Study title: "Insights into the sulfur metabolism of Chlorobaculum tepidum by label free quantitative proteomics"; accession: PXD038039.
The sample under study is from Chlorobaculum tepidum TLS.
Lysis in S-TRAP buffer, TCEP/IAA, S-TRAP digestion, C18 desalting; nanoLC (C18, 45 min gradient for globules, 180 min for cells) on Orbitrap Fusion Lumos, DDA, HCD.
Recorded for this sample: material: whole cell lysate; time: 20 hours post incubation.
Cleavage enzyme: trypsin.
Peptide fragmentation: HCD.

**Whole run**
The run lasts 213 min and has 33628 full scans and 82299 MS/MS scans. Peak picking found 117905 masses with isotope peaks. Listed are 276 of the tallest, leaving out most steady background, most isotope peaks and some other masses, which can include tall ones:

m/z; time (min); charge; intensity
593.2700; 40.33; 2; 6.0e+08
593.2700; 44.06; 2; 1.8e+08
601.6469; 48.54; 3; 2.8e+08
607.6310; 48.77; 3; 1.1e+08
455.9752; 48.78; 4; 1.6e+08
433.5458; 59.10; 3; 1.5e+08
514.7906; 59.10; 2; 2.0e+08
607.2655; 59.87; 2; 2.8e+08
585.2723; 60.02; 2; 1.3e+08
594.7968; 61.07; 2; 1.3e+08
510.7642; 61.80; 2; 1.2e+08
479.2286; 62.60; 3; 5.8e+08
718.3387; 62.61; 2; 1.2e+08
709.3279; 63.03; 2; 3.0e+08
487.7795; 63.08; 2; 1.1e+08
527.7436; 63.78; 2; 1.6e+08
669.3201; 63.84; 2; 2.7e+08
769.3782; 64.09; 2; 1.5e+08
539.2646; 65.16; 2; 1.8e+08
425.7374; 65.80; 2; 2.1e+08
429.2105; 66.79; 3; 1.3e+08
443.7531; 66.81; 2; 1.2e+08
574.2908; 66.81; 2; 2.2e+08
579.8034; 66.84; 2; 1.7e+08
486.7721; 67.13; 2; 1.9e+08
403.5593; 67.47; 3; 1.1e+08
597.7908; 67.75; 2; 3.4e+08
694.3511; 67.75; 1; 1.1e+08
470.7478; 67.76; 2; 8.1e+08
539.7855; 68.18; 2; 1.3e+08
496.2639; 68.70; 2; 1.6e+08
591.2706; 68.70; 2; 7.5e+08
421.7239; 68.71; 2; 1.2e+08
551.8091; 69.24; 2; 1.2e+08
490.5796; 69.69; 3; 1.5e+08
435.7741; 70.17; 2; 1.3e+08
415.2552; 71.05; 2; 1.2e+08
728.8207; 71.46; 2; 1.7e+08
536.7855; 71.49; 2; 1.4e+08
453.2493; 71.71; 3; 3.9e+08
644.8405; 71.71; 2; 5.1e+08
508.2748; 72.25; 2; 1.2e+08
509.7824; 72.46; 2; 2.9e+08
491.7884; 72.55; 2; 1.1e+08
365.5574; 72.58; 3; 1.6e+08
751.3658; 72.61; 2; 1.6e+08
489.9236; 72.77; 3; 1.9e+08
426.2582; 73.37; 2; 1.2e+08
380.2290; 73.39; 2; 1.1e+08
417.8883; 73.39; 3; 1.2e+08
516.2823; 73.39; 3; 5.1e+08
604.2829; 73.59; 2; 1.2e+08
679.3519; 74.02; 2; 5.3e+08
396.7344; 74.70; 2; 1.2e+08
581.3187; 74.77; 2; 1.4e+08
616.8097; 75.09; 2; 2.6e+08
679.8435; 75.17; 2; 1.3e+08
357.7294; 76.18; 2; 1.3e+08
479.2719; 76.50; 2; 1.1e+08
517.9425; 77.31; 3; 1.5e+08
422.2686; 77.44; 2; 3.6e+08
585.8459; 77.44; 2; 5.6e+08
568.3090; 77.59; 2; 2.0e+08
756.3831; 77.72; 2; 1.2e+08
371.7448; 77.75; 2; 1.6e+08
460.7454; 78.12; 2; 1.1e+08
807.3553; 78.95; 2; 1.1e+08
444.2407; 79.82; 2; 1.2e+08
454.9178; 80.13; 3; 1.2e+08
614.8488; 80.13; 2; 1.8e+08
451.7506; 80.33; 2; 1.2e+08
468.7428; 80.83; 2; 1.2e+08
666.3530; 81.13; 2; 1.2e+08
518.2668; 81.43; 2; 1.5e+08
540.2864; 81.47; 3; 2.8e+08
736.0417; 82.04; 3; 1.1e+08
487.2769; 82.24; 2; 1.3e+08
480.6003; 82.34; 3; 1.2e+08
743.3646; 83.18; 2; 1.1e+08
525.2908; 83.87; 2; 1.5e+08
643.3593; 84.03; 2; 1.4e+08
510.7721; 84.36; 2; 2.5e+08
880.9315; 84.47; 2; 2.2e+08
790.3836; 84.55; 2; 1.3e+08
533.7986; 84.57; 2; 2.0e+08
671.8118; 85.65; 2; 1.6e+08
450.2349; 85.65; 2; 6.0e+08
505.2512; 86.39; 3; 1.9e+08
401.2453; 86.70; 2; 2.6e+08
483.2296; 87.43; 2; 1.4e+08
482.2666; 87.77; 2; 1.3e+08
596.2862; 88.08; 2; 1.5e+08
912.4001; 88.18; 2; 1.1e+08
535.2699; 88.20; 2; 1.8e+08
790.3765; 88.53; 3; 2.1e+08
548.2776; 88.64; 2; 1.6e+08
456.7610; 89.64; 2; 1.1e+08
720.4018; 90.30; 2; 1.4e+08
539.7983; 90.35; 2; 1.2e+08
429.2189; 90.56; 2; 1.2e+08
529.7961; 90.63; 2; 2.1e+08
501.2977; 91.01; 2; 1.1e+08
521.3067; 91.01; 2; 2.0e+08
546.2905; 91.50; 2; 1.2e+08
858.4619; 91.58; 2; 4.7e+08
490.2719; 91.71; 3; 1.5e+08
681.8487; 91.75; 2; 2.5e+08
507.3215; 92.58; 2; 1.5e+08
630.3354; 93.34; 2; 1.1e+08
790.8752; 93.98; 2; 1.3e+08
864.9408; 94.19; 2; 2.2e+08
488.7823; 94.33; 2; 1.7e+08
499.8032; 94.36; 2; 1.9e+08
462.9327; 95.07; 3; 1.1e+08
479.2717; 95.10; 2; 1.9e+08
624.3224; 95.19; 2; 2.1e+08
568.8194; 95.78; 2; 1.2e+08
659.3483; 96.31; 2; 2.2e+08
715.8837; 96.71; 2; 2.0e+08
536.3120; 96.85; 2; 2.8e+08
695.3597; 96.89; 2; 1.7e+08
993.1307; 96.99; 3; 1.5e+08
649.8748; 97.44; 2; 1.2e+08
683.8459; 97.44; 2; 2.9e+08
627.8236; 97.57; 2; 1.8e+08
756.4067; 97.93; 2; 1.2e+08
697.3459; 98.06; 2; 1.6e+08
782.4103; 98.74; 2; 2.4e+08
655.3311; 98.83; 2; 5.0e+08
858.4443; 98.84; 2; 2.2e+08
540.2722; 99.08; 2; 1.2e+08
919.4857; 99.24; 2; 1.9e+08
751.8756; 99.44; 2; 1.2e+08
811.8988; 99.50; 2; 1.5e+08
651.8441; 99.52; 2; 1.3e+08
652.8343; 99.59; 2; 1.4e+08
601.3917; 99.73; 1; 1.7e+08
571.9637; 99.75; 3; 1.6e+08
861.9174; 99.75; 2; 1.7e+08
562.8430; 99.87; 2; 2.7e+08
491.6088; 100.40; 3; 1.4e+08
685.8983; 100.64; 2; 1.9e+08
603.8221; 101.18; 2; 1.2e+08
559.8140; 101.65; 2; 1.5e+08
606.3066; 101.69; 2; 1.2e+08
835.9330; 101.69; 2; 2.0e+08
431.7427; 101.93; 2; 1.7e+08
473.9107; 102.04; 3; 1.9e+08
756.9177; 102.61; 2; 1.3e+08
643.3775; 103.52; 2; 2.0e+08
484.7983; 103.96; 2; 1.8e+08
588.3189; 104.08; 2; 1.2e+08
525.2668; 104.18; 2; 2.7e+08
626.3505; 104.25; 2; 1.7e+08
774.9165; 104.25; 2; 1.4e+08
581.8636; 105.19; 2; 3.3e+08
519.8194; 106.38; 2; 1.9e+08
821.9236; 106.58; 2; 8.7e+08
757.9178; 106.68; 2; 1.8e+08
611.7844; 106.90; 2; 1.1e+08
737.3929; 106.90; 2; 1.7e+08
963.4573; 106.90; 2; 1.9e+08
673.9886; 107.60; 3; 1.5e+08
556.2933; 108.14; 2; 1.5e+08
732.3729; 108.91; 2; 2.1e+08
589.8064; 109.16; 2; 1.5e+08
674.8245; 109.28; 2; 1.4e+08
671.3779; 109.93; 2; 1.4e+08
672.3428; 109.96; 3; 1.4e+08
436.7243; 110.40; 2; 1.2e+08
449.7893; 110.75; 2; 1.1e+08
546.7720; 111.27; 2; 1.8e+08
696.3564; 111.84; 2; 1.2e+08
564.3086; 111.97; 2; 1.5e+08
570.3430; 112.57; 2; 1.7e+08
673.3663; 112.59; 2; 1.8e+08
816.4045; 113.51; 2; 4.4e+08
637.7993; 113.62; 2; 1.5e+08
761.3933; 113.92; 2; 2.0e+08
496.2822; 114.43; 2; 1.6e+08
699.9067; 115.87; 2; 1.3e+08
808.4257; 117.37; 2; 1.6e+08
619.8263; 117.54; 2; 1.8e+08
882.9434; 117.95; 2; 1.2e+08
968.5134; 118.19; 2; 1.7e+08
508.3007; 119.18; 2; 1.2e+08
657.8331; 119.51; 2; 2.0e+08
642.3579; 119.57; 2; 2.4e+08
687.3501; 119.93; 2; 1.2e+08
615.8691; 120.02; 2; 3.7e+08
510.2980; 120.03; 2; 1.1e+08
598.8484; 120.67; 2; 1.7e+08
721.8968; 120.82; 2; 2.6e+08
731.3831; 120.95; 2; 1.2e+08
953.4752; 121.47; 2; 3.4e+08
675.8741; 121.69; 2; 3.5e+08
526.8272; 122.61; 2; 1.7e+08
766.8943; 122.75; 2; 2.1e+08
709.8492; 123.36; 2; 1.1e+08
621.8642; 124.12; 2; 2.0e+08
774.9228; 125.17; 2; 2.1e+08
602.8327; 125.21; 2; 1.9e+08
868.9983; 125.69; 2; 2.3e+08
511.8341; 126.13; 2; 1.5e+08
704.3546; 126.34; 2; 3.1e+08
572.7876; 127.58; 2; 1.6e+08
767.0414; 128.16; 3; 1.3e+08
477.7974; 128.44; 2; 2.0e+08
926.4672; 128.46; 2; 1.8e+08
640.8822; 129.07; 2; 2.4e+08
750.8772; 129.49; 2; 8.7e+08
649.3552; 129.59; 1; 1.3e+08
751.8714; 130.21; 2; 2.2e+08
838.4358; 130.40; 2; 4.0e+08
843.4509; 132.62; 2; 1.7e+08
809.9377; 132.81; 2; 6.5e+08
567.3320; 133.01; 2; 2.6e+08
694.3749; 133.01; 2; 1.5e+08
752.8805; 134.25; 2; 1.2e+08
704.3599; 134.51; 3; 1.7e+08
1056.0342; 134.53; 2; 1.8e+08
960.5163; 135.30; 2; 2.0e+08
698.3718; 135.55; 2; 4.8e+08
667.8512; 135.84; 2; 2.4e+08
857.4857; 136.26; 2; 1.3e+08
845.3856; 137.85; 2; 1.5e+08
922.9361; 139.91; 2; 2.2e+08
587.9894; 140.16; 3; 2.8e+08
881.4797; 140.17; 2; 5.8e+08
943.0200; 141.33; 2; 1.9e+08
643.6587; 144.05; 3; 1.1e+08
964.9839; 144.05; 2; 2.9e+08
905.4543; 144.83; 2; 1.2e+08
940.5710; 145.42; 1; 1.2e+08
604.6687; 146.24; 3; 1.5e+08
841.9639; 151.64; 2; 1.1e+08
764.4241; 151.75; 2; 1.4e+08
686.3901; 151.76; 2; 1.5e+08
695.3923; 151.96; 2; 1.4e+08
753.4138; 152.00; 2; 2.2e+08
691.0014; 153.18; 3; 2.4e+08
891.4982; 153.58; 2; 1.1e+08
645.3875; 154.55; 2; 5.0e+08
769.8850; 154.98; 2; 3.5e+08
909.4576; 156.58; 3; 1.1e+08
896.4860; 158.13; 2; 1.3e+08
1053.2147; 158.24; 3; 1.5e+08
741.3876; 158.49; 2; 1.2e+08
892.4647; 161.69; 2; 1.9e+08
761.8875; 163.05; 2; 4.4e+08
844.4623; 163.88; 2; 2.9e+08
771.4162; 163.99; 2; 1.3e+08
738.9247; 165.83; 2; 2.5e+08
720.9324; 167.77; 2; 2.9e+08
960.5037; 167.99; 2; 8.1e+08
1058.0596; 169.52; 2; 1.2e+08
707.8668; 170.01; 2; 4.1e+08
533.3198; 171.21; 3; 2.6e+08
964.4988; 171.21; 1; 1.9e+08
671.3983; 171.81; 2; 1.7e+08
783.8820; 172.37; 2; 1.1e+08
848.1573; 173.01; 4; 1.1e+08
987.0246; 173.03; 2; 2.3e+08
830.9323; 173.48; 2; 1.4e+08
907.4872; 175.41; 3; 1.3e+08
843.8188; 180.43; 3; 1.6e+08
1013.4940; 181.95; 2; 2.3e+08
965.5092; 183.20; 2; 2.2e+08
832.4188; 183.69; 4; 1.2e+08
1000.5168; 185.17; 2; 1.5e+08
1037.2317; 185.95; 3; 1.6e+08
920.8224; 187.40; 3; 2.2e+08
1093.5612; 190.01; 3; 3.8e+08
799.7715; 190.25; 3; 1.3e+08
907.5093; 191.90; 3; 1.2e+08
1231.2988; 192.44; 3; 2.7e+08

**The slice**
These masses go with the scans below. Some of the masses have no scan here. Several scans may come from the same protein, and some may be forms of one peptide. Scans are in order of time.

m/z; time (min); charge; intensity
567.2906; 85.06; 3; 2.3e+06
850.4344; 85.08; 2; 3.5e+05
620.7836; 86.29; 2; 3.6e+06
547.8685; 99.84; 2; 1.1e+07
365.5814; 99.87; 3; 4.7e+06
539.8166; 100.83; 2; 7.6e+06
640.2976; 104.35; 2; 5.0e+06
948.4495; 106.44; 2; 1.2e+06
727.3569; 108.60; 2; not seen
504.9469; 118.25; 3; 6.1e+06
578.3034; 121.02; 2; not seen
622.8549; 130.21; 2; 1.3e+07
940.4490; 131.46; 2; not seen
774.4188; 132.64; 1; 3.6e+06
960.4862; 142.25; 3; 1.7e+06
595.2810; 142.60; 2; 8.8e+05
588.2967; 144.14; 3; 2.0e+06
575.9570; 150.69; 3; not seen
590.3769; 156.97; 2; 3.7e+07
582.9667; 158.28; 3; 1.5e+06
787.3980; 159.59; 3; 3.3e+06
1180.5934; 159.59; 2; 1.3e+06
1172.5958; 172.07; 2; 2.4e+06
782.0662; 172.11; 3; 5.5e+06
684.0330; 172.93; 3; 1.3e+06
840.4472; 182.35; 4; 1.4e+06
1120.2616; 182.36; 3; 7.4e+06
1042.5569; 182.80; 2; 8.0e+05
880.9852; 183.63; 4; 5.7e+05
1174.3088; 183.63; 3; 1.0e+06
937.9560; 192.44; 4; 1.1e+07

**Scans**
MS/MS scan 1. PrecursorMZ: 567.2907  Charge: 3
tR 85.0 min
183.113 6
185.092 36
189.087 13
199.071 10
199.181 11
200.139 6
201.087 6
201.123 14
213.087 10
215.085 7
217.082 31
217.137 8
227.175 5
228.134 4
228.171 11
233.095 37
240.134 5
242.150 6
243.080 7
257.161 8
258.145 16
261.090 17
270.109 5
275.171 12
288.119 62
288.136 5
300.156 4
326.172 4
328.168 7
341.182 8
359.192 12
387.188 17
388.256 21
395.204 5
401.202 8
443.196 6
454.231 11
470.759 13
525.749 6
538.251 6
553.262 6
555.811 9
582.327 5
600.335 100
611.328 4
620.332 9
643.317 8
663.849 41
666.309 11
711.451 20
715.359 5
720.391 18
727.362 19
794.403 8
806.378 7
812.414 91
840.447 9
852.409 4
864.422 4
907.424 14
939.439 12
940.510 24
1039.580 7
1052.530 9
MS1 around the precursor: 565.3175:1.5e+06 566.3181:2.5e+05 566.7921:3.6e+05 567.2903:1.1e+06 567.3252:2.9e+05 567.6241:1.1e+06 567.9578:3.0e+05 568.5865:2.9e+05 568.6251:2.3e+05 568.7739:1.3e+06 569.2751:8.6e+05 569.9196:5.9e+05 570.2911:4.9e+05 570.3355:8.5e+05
Plausible peptides: {"EMISEAVKPDPDLQK": "99%"}
Source protein: Periplasmic heavy metal sensor (CT0276, Q8KFP6)
Peak labels: y2+ +QK 275.171; y3+ +L 388.256; y5+ +PD 600.335; y6+ +D 715.359; y7+ +P 812.414; y8+ +K 940.510; y8++ 470.759; y9+ +V 1039.580; y10++ +A 555.811; y11++ +E 620.332; y12++ +S 663.849; y13++ +I 720.391; b2+ +EM 261.090; y2-H2O+ 257.161; y2-NH3+ 258.145; y5-H2O+ 582.327; y7-H2O+ 794.403; y11-H2O++ 611.328; b2-H2O+ 243.080; b4-H2O+ 443.196; a2+ 233.095; int. IS-H2O 183.113; int. PD-CO 185.092; int. SE-CO 189.087; int. SE-H2O 199.071; int. EA 201.087; int. IS 201.123; int. PD 213.087; int. SE 217.082; int. VK 228.171; int. LQ 242.150; int. SEA-H2O 270.109; int. SEA 288.119; int. EAV 300.156; int. PDL 326.172; int. KPD 341.182; int. SEAV 387.188; int. ISEA 401.202; int. PDLQ 454.231; int. PDPDL 538.251; int. PDPDLQ 666.309

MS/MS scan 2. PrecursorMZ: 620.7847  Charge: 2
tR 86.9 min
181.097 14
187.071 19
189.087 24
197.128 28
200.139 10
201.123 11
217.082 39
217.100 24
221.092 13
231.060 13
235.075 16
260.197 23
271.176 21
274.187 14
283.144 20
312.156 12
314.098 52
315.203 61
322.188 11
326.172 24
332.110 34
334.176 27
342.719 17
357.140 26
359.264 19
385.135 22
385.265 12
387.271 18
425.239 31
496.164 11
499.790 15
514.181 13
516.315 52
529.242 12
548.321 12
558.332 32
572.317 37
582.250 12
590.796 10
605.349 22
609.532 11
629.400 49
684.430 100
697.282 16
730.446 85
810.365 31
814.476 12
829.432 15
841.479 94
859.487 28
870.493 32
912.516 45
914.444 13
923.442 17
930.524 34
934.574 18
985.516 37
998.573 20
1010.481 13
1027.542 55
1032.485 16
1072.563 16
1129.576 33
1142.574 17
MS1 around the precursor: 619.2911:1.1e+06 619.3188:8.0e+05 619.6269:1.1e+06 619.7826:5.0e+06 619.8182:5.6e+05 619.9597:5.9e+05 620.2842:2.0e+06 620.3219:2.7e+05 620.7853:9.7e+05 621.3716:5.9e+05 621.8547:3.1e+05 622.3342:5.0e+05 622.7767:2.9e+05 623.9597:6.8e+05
Plausible peptides: unidentified

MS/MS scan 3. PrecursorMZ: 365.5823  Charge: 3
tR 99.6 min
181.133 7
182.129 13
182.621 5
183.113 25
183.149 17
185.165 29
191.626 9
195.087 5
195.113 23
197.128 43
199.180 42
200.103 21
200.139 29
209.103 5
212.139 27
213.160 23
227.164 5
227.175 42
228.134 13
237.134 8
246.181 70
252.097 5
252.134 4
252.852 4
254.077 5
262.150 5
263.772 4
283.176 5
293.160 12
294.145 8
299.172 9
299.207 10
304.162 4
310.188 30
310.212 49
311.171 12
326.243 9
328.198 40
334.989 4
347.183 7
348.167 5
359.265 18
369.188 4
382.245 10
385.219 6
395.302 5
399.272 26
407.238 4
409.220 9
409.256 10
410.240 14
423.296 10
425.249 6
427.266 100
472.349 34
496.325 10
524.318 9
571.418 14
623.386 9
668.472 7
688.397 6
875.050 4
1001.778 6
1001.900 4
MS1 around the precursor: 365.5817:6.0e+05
Plausible peptides: {"KAQVPVLIVK": "99%"}
Source protein: Universal stress protein family (CT0797, Q8KE92)
Peak labels: y2+ +VK 246.181; y3+ +I 359.265; y4+ +L 472.349; y5+ +V 571.418; y6+ +P 668.472; b2+ +KA 200.139; b3+ +Q 328.198; b4+ +V 427.266; b5+ +P 524.318; b6+ +V 623.386; b2-H2O+ 182.129; b2-NH3+ 183.113; b3-H2O+ 310.188; b3-NH3+ 311.171; b4-H2O+ 409.256; b4-NH3+ 410.240; a4+ 399.272; a5+ 496.325; int. VL-CO 185.165; int. VP 197.128; int. LI-CO 199.180; int. AQ 200.103; int. VL 213.160; int. LI 227.175; int. QV 228.134; int. AQV 299.172; int. PVL 310.212; int. VLI 326.243; int. PVLI 423.296

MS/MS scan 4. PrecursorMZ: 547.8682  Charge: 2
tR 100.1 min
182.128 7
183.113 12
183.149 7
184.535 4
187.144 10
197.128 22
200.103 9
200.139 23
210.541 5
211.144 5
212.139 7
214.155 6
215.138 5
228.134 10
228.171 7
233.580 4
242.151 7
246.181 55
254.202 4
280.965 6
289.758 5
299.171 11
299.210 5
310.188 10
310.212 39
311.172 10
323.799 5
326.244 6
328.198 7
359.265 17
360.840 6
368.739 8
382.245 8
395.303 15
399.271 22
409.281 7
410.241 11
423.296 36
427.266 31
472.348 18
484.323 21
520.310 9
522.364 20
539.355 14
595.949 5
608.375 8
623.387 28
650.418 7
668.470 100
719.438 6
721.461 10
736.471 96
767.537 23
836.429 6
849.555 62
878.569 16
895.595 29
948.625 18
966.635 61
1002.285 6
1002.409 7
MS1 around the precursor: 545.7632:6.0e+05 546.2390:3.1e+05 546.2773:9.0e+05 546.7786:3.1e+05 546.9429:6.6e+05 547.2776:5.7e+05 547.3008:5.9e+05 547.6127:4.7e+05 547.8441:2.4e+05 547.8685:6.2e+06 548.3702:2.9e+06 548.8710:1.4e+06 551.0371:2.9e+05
The same neutral mass as scan 3, in a different charge state. The peaks in common include scan 3's b2+, b3+, b4+, b6+, y2+, y3+, y4+ and y6+.
Plausible peptides: {"KAQVPVLIVK": "99%"}
Source protein: Universal stress protein family (CT0797, Q8KE92)
Peak labels: y2+ +VK 246.181; y3+ +I 359.265; y4+ +L 472.348; y6+ +PV 668.470; y7+ +V 767.537; y8+ +Q 895.595; y9+ +A 966.635; b2+ +KA 200.139; b3+ +Q 328.198; b4+ +V 427.266; b6+ +PV 623.387; b7+ +L 736.471; b7++ 368.739; b8+ +I 849.555; b9+ +V 948.625; y2-H2O+ 228.171; y8-NH3+ 878.569; b2-H2O+ 182.128; b2-NH3+ 183.113; b3-H2O+ 310.188; b3-NH3+ 311.172; b4-NH3+ 410.241; b7-NH3+ 719.438; a4+ 399.271; parent-NH3++ 539.355; int. VP 197.128; int. AQ 200.103; int. QV 228.134; int. AQV 299.171; int. PVL 310.212; int. VLI 326.244; int. VPVL 409.281; int. PVLI 423.296; int. PVLIV 522.364

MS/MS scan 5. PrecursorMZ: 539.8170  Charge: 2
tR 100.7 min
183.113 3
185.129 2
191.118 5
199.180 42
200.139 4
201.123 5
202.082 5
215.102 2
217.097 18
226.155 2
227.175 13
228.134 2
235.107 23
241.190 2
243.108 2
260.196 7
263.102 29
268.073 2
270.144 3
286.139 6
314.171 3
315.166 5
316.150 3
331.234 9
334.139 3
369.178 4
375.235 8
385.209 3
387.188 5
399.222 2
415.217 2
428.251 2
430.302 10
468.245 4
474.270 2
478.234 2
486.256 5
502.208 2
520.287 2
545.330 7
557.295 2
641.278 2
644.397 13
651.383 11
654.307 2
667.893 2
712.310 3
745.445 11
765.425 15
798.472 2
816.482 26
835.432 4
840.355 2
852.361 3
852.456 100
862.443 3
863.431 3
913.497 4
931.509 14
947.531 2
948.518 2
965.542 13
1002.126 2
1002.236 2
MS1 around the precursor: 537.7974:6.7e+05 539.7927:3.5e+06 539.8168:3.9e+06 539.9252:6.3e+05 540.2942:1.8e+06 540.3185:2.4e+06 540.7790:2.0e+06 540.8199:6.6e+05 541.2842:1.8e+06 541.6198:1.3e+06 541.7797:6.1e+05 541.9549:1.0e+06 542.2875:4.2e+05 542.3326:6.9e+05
Plausible peptides: {"LLSNIYTVR": "99%"}
Source protein: Periplasmic heavy metal sensor (CT0276, Q8KFP6)
Peak labels: y3+ +TVR 375.235; y5+ +IY 651.383; y6+ +N 765.425; y7+ +S 852.456; y8+ +L 965.542; b2+ +LL 227.175; b4+ +SN 428.251; y4-H2O+ 520.287; y7-NH3+ 835.432; y8-H2O+ 947.531; y8-NH3+ 948.518; y8-H2O++ 474.270; a2+ 199.180; int. LS-H2O 183.113; int. NI-CO 200.139; int. LS 201.123; int. SN 202.082; int. NI 228.134; int. LSN 315.166
Probable second peptide in the scan: FDATVDVAIK (2+, m/z 539.79): y2+ 260.196; b2+ 263.102; y3+ 331.234; b3+ 334.139; y4+ 430.302; y5+ 545.330; y6+ 644.397; y7+ 745.445; y8+ 816.482; y9+ 931.509

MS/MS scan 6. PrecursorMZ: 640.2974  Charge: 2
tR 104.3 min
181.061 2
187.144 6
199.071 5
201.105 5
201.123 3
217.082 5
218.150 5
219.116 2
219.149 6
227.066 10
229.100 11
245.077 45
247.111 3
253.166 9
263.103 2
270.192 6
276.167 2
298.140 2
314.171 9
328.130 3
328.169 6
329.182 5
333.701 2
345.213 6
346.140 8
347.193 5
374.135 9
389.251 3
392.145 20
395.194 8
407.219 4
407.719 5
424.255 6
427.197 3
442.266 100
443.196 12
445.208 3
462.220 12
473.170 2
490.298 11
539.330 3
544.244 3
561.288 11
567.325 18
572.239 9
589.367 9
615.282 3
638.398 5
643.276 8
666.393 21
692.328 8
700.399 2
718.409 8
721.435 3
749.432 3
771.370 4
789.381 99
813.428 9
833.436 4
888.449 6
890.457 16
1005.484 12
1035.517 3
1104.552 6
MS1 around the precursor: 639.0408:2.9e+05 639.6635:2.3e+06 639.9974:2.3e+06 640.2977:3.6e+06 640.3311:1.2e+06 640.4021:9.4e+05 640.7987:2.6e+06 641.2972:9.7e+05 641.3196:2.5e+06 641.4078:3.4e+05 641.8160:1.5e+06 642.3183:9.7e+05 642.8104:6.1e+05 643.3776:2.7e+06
Plausible peptides: {"EDFVPMVDEAK": "99%"}
Source protein: Universal stress protein family (CT0797, Q8KE92)
Peak labels: y2+ +AK 218.150; y3+ +E 347.193; y4+ +D 462.220; y5+ +V 561.288; y6+ +M 692.328; y7+ +P 789.381; y7++ 395.194; y8+ +V 888.449; y9+ +F 1035.517; b2+ +ED 245.077; b3+ +F 392.145; y2-NH3+ 201.123; y3-H2O+ 329.182; y7-H2O+ 771.370; b2-H2O+ 227.066; b3-H2O+ 374.135; a2+ 217.082; int. PM-CO 201.105; int. PM 229.100; int. DF 263.103; int. VPM 328.169; int. MVD 346.140; int. PMVD 443.196; int. PMVDE 572.239; int. PMVDEA 643.276
Probable second peptide in the scan: LRPAEVM[Oxidation]VDGDEVTLTR (3+, m/z 639.66): b2+ 270.192; y2+ 276.167; y3+ 389.251; y4+ 490.298; b5+ 567.325; y5+ 589.367; b6+ 666.393; y6+ 718.409; b7+ 813.428; y7+ 833.436; y8+ 890.457; y9+ 1005.484; y10+ 1104.552

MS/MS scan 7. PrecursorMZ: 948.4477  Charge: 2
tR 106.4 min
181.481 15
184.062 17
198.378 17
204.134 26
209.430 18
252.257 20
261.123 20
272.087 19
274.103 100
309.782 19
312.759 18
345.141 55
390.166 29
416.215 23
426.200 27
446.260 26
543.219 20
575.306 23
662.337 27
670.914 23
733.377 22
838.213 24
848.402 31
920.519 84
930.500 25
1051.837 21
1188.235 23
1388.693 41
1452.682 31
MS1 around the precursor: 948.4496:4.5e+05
Plausible peptides: {"SADAVSLM[Oxidation]SGIDASEIEGK": "99%"}
Source protein: Uroporphyrinogen-III synthase (hemD, Q8KCJ3)
Peak labels: y2+ +GK 204.134; y4+ +IE 446.260; y5+ +E 575.306; y6+ +S 662.337; y7+ +A 733.377; y8+ +D 848.402; y14+ 1452.682; b3+ +SAD 274.103; b4+ +A 345.141; y14-CH4SO+ 1388.693; b5-H2O+ 426.200

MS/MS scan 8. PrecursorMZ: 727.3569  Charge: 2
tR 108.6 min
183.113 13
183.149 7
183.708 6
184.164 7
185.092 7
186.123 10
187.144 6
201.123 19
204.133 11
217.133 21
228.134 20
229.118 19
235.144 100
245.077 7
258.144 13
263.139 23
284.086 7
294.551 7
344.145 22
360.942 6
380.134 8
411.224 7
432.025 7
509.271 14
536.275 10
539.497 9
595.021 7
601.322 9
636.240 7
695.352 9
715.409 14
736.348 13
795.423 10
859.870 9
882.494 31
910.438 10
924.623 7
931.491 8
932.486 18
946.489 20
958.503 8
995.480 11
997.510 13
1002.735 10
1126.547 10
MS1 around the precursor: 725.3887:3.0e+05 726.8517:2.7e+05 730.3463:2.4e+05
Plausible peptides: no reliable match

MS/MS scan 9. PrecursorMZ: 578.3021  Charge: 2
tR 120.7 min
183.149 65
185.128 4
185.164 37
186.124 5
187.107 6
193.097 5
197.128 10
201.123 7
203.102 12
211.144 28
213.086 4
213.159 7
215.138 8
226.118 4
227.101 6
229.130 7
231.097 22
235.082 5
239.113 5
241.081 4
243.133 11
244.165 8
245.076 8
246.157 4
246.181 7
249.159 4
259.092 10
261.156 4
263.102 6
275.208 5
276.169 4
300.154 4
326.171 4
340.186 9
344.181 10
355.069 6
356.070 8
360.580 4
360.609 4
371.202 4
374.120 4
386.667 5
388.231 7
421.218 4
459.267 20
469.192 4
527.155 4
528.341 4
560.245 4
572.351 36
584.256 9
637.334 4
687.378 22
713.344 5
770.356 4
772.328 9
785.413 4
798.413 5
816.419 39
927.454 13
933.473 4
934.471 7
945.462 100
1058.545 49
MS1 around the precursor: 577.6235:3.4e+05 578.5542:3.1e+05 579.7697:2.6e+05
Plausible peptides: {"PLEEDLAAAAR": "99%"}
Source protein: Universal stress protein family (CT0797, Q8KE92)
Peak labels: y2+ +AR 246.157; y4+ +AA 388.231; y5+ +A 459.267; y6+ +L 572.351; y7+ +D 687.378; y8+ +E 816.419; y9+ +E 945.462; y10+ +L 1058.545; b2+ +PL 211.144; b3+ +E 340.186; b5+ +ED 584.256; y2-NH3+ 229.130; y4-NH3+ 371.202; y8-H2O+ 798.413; y9-H2O+ 927.454; a2+ 183.149; int. LA 185.128; int. LE-CO 215.138; int. EE-CO 231.097; int. EE-H2O 241.081; int. LE 243.133; int. ED 245.076; int. EE 259.092; int. DLA 300.154; int. EED 374.120

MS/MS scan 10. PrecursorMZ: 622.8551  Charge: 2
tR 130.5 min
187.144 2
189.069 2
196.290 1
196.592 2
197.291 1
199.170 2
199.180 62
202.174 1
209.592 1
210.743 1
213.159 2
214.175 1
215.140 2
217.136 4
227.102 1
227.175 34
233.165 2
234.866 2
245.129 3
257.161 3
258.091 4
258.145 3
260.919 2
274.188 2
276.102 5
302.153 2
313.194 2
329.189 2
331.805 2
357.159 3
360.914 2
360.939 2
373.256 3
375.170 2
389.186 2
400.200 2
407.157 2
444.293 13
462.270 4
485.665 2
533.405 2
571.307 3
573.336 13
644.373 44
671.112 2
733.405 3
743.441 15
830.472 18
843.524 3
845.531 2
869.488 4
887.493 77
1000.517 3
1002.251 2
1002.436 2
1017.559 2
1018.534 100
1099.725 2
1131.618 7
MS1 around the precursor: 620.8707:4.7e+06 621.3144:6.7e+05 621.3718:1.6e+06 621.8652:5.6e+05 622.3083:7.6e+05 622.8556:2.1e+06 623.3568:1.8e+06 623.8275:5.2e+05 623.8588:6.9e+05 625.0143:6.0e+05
Plausible peptides: {"LLMGSVAEAVVR": "99%"}
Source protein: Universal stress protein family (CT0797, Q8KE92)
Peak labels: y2+ +VR 274.188; y3+ +V 373.256; y4+ +A 444.293; y5+ +E 573.336; y6+ +A 644.373; y7+ +V 743.441; y8+ +S 830.472; y9+ +G 887.493; y10+ +M 1018.534; y11+ +L 1131.618; b2+ +LL 227.175; y2-NH3+ 257.161; y9-H2O+ 869.488; y10-H2O+ 1000.517; a2+ 199.180; int. MG 189.069; int. MGS-H2O 258.091; int. SVA 258.145; int. MGS 276.102; int. LMG 302.153; int. MGSV 375.170; int. LMGS 389.186

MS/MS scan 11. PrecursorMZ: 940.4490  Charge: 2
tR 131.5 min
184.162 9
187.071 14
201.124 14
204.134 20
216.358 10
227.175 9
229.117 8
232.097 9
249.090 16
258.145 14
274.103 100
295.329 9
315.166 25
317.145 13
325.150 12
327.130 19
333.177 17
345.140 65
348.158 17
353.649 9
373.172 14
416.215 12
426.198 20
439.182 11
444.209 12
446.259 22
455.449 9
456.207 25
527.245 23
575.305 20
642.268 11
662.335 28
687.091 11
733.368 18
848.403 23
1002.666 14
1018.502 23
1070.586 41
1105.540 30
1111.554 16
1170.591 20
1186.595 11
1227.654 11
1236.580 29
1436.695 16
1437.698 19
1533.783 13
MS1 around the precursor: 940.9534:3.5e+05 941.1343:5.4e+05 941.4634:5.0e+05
Relative to scan 7, this peptide measures about 16.00 Da lighter. Recurring here: scan 7's b3+, b4+, y2+, y4+, y5+, y6+, y7+ and y8+. Moved by the same mass: scan 7's y14+ to 1436.695.
Plausible peptides: {"SADAVSLMSGIDASEIEGK": "99%"}
Source protein: Uroporphyrinogen-III synthase (hemD, Q8KCJ3)
Peak labels: y2+ +GK 204.134; y3+ +E 333.177; y4+ +I 446.259; y5+ +E 575.305; y6+ +S 662.335; y7+ +A 733.368; y8+ +D 848.403; y10+ +GI 1018.502; y11+ +S 1105.540; y12+ +M 1236.580; y14+ +SL 1436.695; b3+ +SAD 274.103; b4+ +A 345.140; b5+ +V 444.209; y3-H2O+ 315.166; b4-H2O+ 327.130; b5-H2O+ 426.198; a4+ 317.145; a5+ 416.215; int. AD 187.071; int. SL 201.124; int. ID 229.117; int. AVS 258.145; int. DAVS 373.172; y14+ 13C 1437.698

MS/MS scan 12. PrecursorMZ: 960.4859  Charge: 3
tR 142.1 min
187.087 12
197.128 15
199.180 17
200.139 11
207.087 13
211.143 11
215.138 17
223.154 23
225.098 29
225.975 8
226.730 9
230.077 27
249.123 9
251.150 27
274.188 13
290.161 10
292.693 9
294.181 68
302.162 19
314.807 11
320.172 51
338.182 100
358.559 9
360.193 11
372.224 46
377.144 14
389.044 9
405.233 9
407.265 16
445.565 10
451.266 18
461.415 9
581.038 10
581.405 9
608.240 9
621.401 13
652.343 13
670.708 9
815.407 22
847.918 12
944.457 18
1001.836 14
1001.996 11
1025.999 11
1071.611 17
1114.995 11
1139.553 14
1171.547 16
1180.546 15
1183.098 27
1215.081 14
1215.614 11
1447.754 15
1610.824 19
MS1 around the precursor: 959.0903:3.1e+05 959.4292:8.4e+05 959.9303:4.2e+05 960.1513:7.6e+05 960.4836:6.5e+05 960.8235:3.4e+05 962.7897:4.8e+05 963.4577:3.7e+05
Plausible peptides: not identified

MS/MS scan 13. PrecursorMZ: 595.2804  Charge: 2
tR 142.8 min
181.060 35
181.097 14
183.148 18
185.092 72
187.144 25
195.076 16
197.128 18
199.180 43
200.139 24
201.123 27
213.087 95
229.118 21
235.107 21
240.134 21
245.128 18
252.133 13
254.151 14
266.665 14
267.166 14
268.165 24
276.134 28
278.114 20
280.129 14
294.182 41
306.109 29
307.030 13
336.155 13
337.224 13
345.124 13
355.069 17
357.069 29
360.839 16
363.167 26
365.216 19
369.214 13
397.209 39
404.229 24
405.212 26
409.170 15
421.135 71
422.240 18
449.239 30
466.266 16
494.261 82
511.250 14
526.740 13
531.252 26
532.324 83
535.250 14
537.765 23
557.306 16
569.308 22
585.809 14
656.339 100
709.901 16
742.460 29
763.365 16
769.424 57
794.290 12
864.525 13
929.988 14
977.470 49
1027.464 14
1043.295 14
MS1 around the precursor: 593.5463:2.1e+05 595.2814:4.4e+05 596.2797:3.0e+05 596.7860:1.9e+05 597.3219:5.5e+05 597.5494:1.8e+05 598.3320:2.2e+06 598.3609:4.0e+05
Plausible peptides: no confident match

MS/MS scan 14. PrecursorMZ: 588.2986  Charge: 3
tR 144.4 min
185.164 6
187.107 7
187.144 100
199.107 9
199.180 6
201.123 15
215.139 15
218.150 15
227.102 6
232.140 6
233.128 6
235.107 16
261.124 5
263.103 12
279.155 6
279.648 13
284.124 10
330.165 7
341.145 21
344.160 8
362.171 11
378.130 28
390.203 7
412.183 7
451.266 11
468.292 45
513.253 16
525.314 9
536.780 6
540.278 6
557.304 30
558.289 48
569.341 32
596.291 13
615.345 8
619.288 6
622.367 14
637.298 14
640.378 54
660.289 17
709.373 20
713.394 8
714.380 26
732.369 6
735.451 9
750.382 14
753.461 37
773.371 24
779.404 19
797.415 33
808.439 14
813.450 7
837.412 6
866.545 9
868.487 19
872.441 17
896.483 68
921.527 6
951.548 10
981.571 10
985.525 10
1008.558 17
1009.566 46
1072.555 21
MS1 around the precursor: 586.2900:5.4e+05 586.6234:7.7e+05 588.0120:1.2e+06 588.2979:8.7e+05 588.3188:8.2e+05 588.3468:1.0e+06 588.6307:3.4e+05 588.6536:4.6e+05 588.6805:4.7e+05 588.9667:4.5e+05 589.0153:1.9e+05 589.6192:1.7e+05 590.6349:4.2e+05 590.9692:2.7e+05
Plausible peptides: {"TLDFDVSLVIM[Oxidation]GSHGR": "99%"}
Source protein: Universal stress protein family (CT0797, Q8KE92)
Peak labels: y2+ +GR 232.140; y5+ +GSH 513.253; y6+ +M[Oxidation] 660.289; y7+ +I 773.371; y8+ +V 872.441; y9+ +L 985.525; y10+ +S 1072.555; y10++ 536.780; b2+ +TL 215.139; b3+ +D 330.165; y6-CH4SO+ 596.291; y7-CH4SO+ 709.373; y8-CH4SO+ 808.439; y9-CH4SO+ 921.527; y10-CH4SO+ 1008.558; a2+ 187.144; int. FDV 362.171; int. DFD 378.130
Probable second peptide in the scan: RPELVDSVILATPPVR (3+, m/z 588.01): y4+ 468.292; y5+ 569.341; y6+ 640.378; y7+ 753.461; b7+ 797.415; y8+ 866.545; b8+ 896.483; b9+ 1009.566

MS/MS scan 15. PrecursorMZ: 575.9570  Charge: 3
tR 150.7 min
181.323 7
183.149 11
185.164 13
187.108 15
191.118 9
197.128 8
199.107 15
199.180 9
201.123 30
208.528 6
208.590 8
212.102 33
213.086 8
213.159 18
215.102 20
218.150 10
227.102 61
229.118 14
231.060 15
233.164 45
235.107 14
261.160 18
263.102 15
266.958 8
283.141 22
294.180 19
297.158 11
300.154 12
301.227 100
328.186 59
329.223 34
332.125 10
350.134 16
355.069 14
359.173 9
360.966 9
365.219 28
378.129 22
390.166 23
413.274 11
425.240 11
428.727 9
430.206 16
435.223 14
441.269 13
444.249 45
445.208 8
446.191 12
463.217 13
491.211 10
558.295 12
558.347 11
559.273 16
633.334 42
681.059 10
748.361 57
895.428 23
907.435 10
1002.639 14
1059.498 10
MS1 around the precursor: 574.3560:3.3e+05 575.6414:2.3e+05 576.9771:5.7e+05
Plausible peptides: {"VDIIPEYFDGPNFAK selected as M+1": "99%"}
Source protein: Uroporphyrinogen-III synthase (hemD, Q8KCJ3)
Peak labels: y2+ +AK 218.150; y3+ +F 365.219; y6+ +GPN 633.334; y7+ +D 748.361; y8+ +F 895.428; b2+ +VD 215.102; b3+ +I 328.186; b4+ +I 441.269; y2-NH3+ 201.123; a2+ 187.108; a4+ 413.274; int. PNF 359.173; int. PEY 390.166; int. PNFA 430.206

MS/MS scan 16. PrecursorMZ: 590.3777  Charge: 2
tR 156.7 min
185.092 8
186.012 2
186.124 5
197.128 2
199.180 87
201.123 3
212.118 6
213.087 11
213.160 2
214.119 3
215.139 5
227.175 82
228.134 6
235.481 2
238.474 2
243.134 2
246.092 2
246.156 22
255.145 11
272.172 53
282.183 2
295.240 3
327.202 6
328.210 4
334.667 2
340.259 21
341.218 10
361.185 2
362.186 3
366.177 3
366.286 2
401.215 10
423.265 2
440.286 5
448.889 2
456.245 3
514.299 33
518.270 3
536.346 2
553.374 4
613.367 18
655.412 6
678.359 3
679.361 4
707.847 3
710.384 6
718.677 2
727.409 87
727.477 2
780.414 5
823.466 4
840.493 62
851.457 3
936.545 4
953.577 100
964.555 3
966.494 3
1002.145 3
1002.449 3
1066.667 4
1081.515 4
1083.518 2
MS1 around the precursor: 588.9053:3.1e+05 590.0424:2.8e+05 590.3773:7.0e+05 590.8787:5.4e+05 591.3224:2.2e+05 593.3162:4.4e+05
Plausible peptides: {"LILLNVIEPR": "99%"}
Source protein: Universal stress protein family (CT0797, Q8KE92)
Peak labels: y2+ +PR 272.172; y3+ +E 401.215; y4+ +I 514.299; y5+ +V 613.367; y6+ +N 727.409; y7+ +L 840.493; y8+ +L 953.577; y9+ +I 1066.667; b2+ +LI 227.175; b3+ +L 340.259; y2-NH3+ 255.145; y6-NH3+ 710.384; y7-NH3+ 823.466; y8-NH3+ 936.545; a2+ 199.180; int. NV-CO 186.124; int. VI 213.160; int. NV 214.119; int. IE-CO 215.139; int. LN 228.134; int. IE 243.134; int. LNV 327.202; int. LLN 341.218; int. LLNV 440.286; int. NVIE 456.245

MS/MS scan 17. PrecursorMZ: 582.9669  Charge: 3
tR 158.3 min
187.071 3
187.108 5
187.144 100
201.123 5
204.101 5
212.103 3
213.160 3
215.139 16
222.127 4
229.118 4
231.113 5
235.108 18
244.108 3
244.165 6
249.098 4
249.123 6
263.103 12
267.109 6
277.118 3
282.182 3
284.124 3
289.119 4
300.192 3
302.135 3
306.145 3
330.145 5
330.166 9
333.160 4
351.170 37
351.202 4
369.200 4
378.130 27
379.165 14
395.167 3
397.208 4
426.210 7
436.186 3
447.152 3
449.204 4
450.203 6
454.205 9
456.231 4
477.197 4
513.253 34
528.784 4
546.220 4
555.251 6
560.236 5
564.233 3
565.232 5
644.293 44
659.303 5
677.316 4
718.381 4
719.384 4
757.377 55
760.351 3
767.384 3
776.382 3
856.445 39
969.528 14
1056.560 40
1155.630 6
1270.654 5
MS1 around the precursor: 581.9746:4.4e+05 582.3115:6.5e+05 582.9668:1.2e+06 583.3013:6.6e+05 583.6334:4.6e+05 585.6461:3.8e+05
Relative to scan 14, this peptide measures about 16.00 Da lighter. Shared peaks include scan 14's b2+, b3+ and y5+. Shifted by that mass: scan 14's y6+ to 644.293, y7+ to 757.377, y8+ to 856.445, y9+ to 969.528, y10+ to 1056.560.
Plausible peptides: {"TLDFDVSLVIMGSHGR": "99%"}
Source protein: Universal stress protein family (CT0797, Q8KE92)
Peak labels: y3+ +HGR 369.200; y4+ +S 456.231; y5+ +G 513.253; y6+ +M 644.293; y7+ +I 757.377; y8+ +V 856.445; y9+ +L 969.528; y10+ +S 1056.560; y10++ 528.784; y11+ +V 1155.630; y12+ +D 1270.654; b2+ +TL 215.139; b3+ +D 330.166; b7-H2O+ 760.351; a2+ 187.144; int. VS 187.108; int. SL 201.123; int. LV 213.160; int. LD 229.118; int. DF-CO 235.108; int. DF 263.103; int. VSL-H2O 282.182; int. DVS-H2O 284.124; int. VSL 300.192; int. DVS 302.135; int. DFD 378.130; int. FDVS 449.204; int. DFDV 477.197

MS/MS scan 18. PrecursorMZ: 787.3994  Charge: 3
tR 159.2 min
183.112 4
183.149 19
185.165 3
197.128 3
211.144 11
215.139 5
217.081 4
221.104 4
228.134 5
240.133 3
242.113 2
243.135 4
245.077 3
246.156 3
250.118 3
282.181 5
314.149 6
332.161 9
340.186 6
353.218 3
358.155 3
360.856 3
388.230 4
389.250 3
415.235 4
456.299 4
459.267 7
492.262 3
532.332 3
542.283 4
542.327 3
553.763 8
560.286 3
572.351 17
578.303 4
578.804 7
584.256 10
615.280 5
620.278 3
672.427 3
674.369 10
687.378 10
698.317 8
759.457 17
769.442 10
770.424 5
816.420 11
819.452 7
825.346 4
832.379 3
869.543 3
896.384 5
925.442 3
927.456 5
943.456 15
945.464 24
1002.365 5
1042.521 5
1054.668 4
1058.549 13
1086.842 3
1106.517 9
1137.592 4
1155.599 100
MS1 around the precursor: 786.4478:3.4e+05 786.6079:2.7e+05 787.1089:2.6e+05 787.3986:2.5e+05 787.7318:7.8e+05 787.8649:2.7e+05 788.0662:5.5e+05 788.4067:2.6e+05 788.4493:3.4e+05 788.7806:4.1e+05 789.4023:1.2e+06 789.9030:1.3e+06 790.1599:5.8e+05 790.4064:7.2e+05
Relative to scan 9, this peptide measures about 1204.59 Da heavier. The peaks in common include scan 9's y2+, y4+, y5+, y6+, y7+, y8+, y9+ and y10+.
Plausible peptides: {"PIAADM[Oxidation]TLNYVPLEEDLAAAAR": "99%"}
Source protein: Universal stress protein family (CT0797, Q8KE92)
Peak labels: y2+ +AR 246.156; y4+ +AA 388.230; y5+ +A 459.267; y6+ +L 572.351; y7+ +D 687.378; y8+ +E 816.420; y9+ +E 945.464; y10+ +L 1058.549; y11+ +P 1155.599; y11++ 578.303; b2+ +PI 211.144; b3+ +A 282.181; b4+ +A 353.218; b6+ +DM[Oxidation] 615.280; b9+ +TLN 943.456; b10+ +Y 1106.517; y9-H2O+ 927.456; y11-H2O+ 1137.592; b7-H2O+ 698.317; b9-H2O+ 925.442; b10-CH4SO+ 1042.521; a2+ 183.149; int. VP 197.128; int. TL 215.139; int. ED-CO 217.081; int. LN 228.134; int. LE 243.135; int. ED 245.077; int. PLE 340.186; int. PLEED 584.256

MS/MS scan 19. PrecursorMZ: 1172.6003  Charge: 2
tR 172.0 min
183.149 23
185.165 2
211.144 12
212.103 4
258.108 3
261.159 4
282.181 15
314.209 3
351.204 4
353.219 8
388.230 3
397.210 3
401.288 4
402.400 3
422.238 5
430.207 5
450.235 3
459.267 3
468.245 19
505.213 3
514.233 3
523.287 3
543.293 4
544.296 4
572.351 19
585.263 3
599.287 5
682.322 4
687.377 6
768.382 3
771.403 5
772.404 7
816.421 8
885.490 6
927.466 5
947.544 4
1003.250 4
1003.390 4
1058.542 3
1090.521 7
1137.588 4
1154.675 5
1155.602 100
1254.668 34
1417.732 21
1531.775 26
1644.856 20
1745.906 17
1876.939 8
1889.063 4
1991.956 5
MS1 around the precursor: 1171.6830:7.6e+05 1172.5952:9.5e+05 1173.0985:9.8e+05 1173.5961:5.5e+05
Against scan 18, the neutral mass is about 15.99 Da lighter. Recurring here: that scan's b4+, y4+, y5+, y6+, y7+, y8+, y10+ and y11+. Moved by the same mass: scan 18's b6+ to 599.287, b9+ to 927.466, b10+ to 1090.521.
Plausible peptides: {"PIAADMTLNYVPLEEDLAAAAR": "99%"}
Source protein: Universal stress protein family (CT0797, Q8KE92)
Peak labels: y4+ 388.230; y5+ +A 459.267; y6+ +L 572.351; y7+ +D 687.377; y8+ +E 816.421; y10+ +LE 1058.542; y11+ +P 1155.602; y12+ +V 1254.668; y13+ +Y 1417.732; y14+ +N 1531.775; y15+ +L 1644.856; y16+ +T 1745.906; y17+ +M 1876.939; y18+ +D 1991.956; b2+ +PI 211.144; b3+ +A 282.181; b4+ +A 353.219; b5+ +D 468.245; b6+ +M 599.287; b9+ +TLN 927.466; b10+ +Y 1090.521; y11-H2O+ 1137.588; b5-H2O+ 450.235; b7-H2O+ 682.322; a2+ 183.149; int. AAD 258.108

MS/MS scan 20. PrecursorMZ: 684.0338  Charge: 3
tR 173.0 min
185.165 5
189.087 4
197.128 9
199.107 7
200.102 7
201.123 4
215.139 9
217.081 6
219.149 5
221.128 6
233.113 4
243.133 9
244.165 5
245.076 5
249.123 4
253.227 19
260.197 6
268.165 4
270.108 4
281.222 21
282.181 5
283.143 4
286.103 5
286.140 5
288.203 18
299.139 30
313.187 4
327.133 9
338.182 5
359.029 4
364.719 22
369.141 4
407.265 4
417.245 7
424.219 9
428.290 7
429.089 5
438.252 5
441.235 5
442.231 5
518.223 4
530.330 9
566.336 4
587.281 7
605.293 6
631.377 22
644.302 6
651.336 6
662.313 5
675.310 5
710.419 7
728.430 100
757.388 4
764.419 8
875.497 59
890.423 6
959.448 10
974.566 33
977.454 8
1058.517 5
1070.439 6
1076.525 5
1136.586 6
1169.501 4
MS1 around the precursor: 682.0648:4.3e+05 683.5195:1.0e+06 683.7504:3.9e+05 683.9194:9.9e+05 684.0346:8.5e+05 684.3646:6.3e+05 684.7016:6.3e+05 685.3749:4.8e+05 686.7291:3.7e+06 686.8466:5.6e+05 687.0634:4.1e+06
Plausible peptides: {"ELAQYGLDSVVFPTIEIR": "99%"}
Source protein: Uroporphyrinogen-III synthase (hemD, Q8KCJ3)
Peak labels: y2+ +IR 288.203; y3+ +E 417.245; y4+ +I 530.330; y5+ +T 631.377; y6+ +P 728.430; y6++ 364.719; y7+ +F 875.497; y7++ 438.252; y8+ +V 974.566; b2+ +EL 243.133; b4+ +AQ 442.231; b5+ +Y 605.293; b6+ +G 662.313; b8+ +LD 890.423; b9+ +S 977.454; b10+ +V 1076.525; y6-H2O+ 710.419; b4-H2O+ 424.219; b5-H2O+ 587.281; b6-H2O+ 644.302; b7-H2O+ 757.388; b9-H2O+ 959.448; b10-H2O+ 1058.517; a2+ 215.139; int. PT 199.107; int. AQ 200.102; int. GLD 286.140; int. LAQ 313.187; int. PTIE 441.235

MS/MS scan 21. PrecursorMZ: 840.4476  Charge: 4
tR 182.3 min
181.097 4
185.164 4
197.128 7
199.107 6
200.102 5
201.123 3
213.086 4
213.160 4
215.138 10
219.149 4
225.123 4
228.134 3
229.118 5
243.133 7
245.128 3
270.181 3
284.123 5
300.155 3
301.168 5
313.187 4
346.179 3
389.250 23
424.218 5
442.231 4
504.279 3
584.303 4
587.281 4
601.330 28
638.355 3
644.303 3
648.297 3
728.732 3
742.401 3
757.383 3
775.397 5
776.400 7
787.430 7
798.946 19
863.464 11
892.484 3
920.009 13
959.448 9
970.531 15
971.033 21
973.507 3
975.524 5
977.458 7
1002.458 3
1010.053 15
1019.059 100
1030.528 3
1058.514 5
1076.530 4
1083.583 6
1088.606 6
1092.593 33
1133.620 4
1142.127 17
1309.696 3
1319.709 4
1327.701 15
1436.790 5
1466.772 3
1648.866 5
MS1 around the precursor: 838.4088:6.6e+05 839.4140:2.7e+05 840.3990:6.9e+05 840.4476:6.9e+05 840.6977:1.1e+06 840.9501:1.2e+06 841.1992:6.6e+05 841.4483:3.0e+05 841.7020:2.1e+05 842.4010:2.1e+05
Relative to scan 20, the neutral mass is about 1308.68 Da heavier. The peaks in common include scan 20's b2+, b4+, b9+ and b10+. Moved by the same mass, divided by the ion's charge: scan 20's y6++ to 1019.059 (y18++ here), y7++ to 1092.593 (y19++ here).
Plausible peptides: {"ELAQYGLDSVVFPTIEIRPVTGWSVPDLTR": "99%"}
Source protein: Uroporphyrinogen-III synthase (hemD, Q8KCJ3)
Peak labels: y3+ +LTR 389.250; y4+ +D 504.279; y5+ +P 601.330; y5++ 301.168; y7+ +SV 787.430; y8+ +W 973.507; y9+ +G 1030.528; y12+ +PVT 1327.701; y13++ +R 742.401; y14++ +I 798.946; y15++ +E 863.464; y16++ +I 920.009; y17++ +T 970.531; y18++ +P 1019.059; y19++ +F 1092.593; y19+++ 728.732; y20++ +V 1142.127; b2+ +EL 243.133; b4+ +AQ 442.231; b7+ +YGL 775.397; b9+ +DS 977.458; b10+ +V 1076.530; y5-NH3+ 584.303; y12-H2O+ 1309.696; y13-NH3+ 1466.772; y18-H2O++ 1010.053; y19-H2O++ 1083.583; y20-NH3++ 1133.620; b2-H2O+ 225.123; b4-H2O+ 424.218; b5-H2O+ 587.281; b6-H2O+ 644.303; b7-H2O+ 757.383; b9-H2O+ 959.448; b10-H2O+ 1058.514; a2+ 215.138; int. PT-H2O 181.097; int. PV 197.128; int. PT 199.107; int. AQ 200.102; int. VT 201.123; int. PD 213.086; int. LD 229.118; int. FP 245.128; int. LAQ 313.187; int. FPT 346.179; y17++ 13C 971.033

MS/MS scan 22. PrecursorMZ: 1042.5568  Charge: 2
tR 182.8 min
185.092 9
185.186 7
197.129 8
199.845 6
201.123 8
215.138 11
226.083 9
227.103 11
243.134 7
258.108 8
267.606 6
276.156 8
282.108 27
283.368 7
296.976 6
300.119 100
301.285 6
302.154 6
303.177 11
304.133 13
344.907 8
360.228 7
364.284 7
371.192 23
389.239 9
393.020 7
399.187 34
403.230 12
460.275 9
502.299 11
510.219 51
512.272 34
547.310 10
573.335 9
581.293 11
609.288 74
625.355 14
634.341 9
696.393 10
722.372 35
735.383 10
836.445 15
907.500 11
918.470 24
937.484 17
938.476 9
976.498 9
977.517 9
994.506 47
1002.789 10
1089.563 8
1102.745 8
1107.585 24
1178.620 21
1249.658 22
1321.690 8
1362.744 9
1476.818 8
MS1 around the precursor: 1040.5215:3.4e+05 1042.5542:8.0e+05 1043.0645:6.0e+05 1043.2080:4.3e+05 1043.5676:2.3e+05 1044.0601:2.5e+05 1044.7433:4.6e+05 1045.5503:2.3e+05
Plausible peptides: {"[Glu->pyro-Glu]-EVPSDVLIAAIGTTTSSALEK": "75%", "other": "25%"}
Source protein: Uroporphyrinogen-III synthase (hemD, Q8KCJ3), if the peptide is right
Peak labels: y2+ +EK 276.156; y3+ +L 389.239; y4+ +A 460.275; y5+ +S 547.310; y6+ +S 634.341; y7+ +T 735.383; y8+ +T 836.445; y9+ +T 937.484; y10+ +G 994.506; y11+ +I 1107.585; y12+ +A 1178.620; y13+ +A 1249.658; y14+ +I 1362.744; b5+ 510.219; b6+ +V 609.288; b7+ +L 722.372; y10-H2O+ 976.498; a6+ 581.293; int. PS 185.092; int. VP 197.129; int. LE-CO 215.138; int. LE 243.134; int. PSD-H2O 282.108; int. PSD 300.119; int. VPSD 399.187; int. PSDVL 512.272; int. PSDVLI 625.355

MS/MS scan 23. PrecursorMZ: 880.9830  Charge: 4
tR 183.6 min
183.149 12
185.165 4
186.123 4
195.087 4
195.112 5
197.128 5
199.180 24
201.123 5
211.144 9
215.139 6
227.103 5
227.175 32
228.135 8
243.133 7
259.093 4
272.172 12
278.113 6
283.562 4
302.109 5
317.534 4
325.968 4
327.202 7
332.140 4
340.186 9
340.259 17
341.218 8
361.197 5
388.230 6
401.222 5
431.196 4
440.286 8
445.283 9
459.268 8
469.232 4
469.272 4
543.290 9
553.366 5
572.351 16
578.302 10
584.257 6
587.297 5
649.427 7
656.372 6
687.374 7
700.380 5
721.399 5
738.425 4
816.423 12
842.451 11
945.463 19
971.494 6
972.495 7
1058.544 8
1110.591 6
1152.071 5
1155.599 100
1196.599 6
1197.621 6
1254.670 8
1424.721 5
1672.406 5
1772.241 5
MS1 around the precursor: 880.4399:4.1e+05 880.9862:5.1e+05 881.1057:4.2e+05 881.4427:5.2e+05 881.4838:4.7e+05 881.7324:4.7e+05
Compared with scan 18, the neutral mass is about 1160.73 Da heavier. Shared peaks include scan 18's y5+, y6+, y7+, y8+, y9+, y10+, y11+ and y11++.
Plausible peptides: {"LILLNVIEPRPIAADM[Oxidation]TLNYVPLEEDLAAAAR": "90%"}
Source protein: Universal stress protein family (CT0797, Q8KE92)
Peak labels: y4+ 388.230; y5+ +A 459.268; y6+ +L 572.351; y7+ +D 687.374; y8+ +E 816.423; y9+ +E 945.463; y10+ +L 1058.544; y11+ +P 1155.599; y11++ 578.302; y12+ +V 1254.670; b2+ +LI 227.175; b3+ +L 340.259; b6-NH3+ 649.427; a2+ 199.180; int. PI-CO 183.149; int. VP 197.128; int. PI 211.144; int. TL 215.139; int. EP 227.103; int. LN 228.135; int. IE 243.133; int. EE 259.093; int. NY 278.113; int. LNV 327.202; int. IEP 340.186; int. LLN 341.218; int. LLNV 440.286; int. PLEE 469.232; int. PLEED 584.257

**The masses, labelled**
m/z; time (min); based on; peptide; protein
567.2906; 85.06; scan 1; EMISEAVKPDPDLQK; Periplasmic heavy metal sensor (Q8KFP6)
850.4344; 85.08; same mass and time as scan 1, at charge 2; EMISEAVKPDPDLQK; Periplasmic heavy metal sensor (Q8KFP6)
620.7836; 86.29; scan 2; no label; -
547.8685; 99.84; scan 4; KAQVPVLIVK; Universal stress protein family (Q8KE92)
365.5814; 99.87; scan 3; KAQVPVLIVK; Universal stress protein family (Q8KE92)
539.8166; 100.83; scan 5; LLSNIYTVR; Periplasmic heavy metal sensor (Q8KFP6)
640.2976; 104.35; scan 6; EDFVPMVDEAK; Universal stress protein family (Q8KE92)
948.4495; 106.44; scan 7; SADAVSLM[Oxidation]SGIDASEIEGK; hemD
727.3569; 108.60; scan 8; no label; -
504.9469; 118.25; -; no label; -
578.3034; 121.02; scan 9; PLEEDLAAAAR; Universal stress protein family (Q8KE92)
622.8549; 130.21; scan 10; LLMGSVAEAVVR; Universal stress protein family (Q8KE92)
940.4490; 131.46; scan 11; SADAVSLMSGIDASEIEGK; hemD
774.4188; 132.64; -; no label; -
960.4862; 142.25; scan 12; no label; -
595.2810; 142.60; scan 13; no label; -
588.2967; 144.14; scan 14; TLDFDVSLVIM[Oxidation]GSHGR; Universal stress protein family (Q8KE92)
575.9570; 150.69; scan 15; VDIIPEYFDGPNFAK selected as M+1; hemD
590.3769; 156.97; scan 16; LILLNVIEPR; Universal stress protein family (Q8KE92)
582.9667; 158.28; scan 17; TLDFDVSLVIMGSHGR; Universal stress protein family (Q8KE92)
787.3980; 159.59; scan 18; PIAADM[Oxidation]TLNYVPLEEDLAAAAR; Universal stress protein family (Q8KE92)
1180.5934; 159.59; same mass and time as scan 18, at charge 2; PIAADM[Oxidation]TLNYVPLEEDLAAAAR; Universal stress protein family (Q8KE92)
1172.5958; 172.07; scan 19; PIAADMTLNYVPLEEDLAAAAR; Universal stress protein family (Q8KE92)
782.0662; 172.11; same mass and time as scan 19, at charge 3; PIAADMTLNYVPLEEDLAAAAR; Universal stress protein family (Q8KE92)
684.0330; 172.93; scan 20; ELAQYGLDSVVFPTIEIR; hemD
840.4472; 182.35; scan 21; ELAQYGLDSVVFPTIEIRPVTGWSVPDLTR; hemD
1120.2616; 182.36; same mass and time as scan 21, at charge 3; ELAQYGLDSVVFPTIEIRPVTGWSVPDLTR; hemD
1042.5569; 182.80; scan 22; [Glu->pyro-Glu]-EVPSDVLIAAIGTTTSSALEK (uncertain); hemD, if the peptide is right
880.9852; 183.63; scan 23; LILLNVIEPRPIAADM[Oxidation]TLNYVPLEEDLAAAAR; Universal stress protein family (Q8KE92)
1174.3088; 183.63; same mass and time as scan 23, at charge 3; LILLNVIEPRPIAADM[Oxidation]TLNYVPLEEDLAAAAR; Universal stress protein family (Q8KE92)
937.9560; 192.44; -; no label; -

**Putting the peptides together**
- Scans 1 and 5: 2 peptides of Periplasmic heavy metal sensor (CT0276, Q8KFP6). These scans cover residues 68-82 and 123-131 of its 162 residues.
- Scans 3, 4, 6, 9, 10, 14, 16, 17, 18, 19 and 23: 8 peptides of Universal stress protein family (CT0797, Q8KE92). These scans cover residues 35-77, 100-115 and 121-142 of its 152 residues.
- Scans 7, 11, 15, 20 and 21: 4 peptides of Uroporphyrinogen-III synthase (hemD, Q8KCJ3). These scans cover residues 19-48, 107-125 and 225-239 of its 246 residues. Scan 22 may belong here too.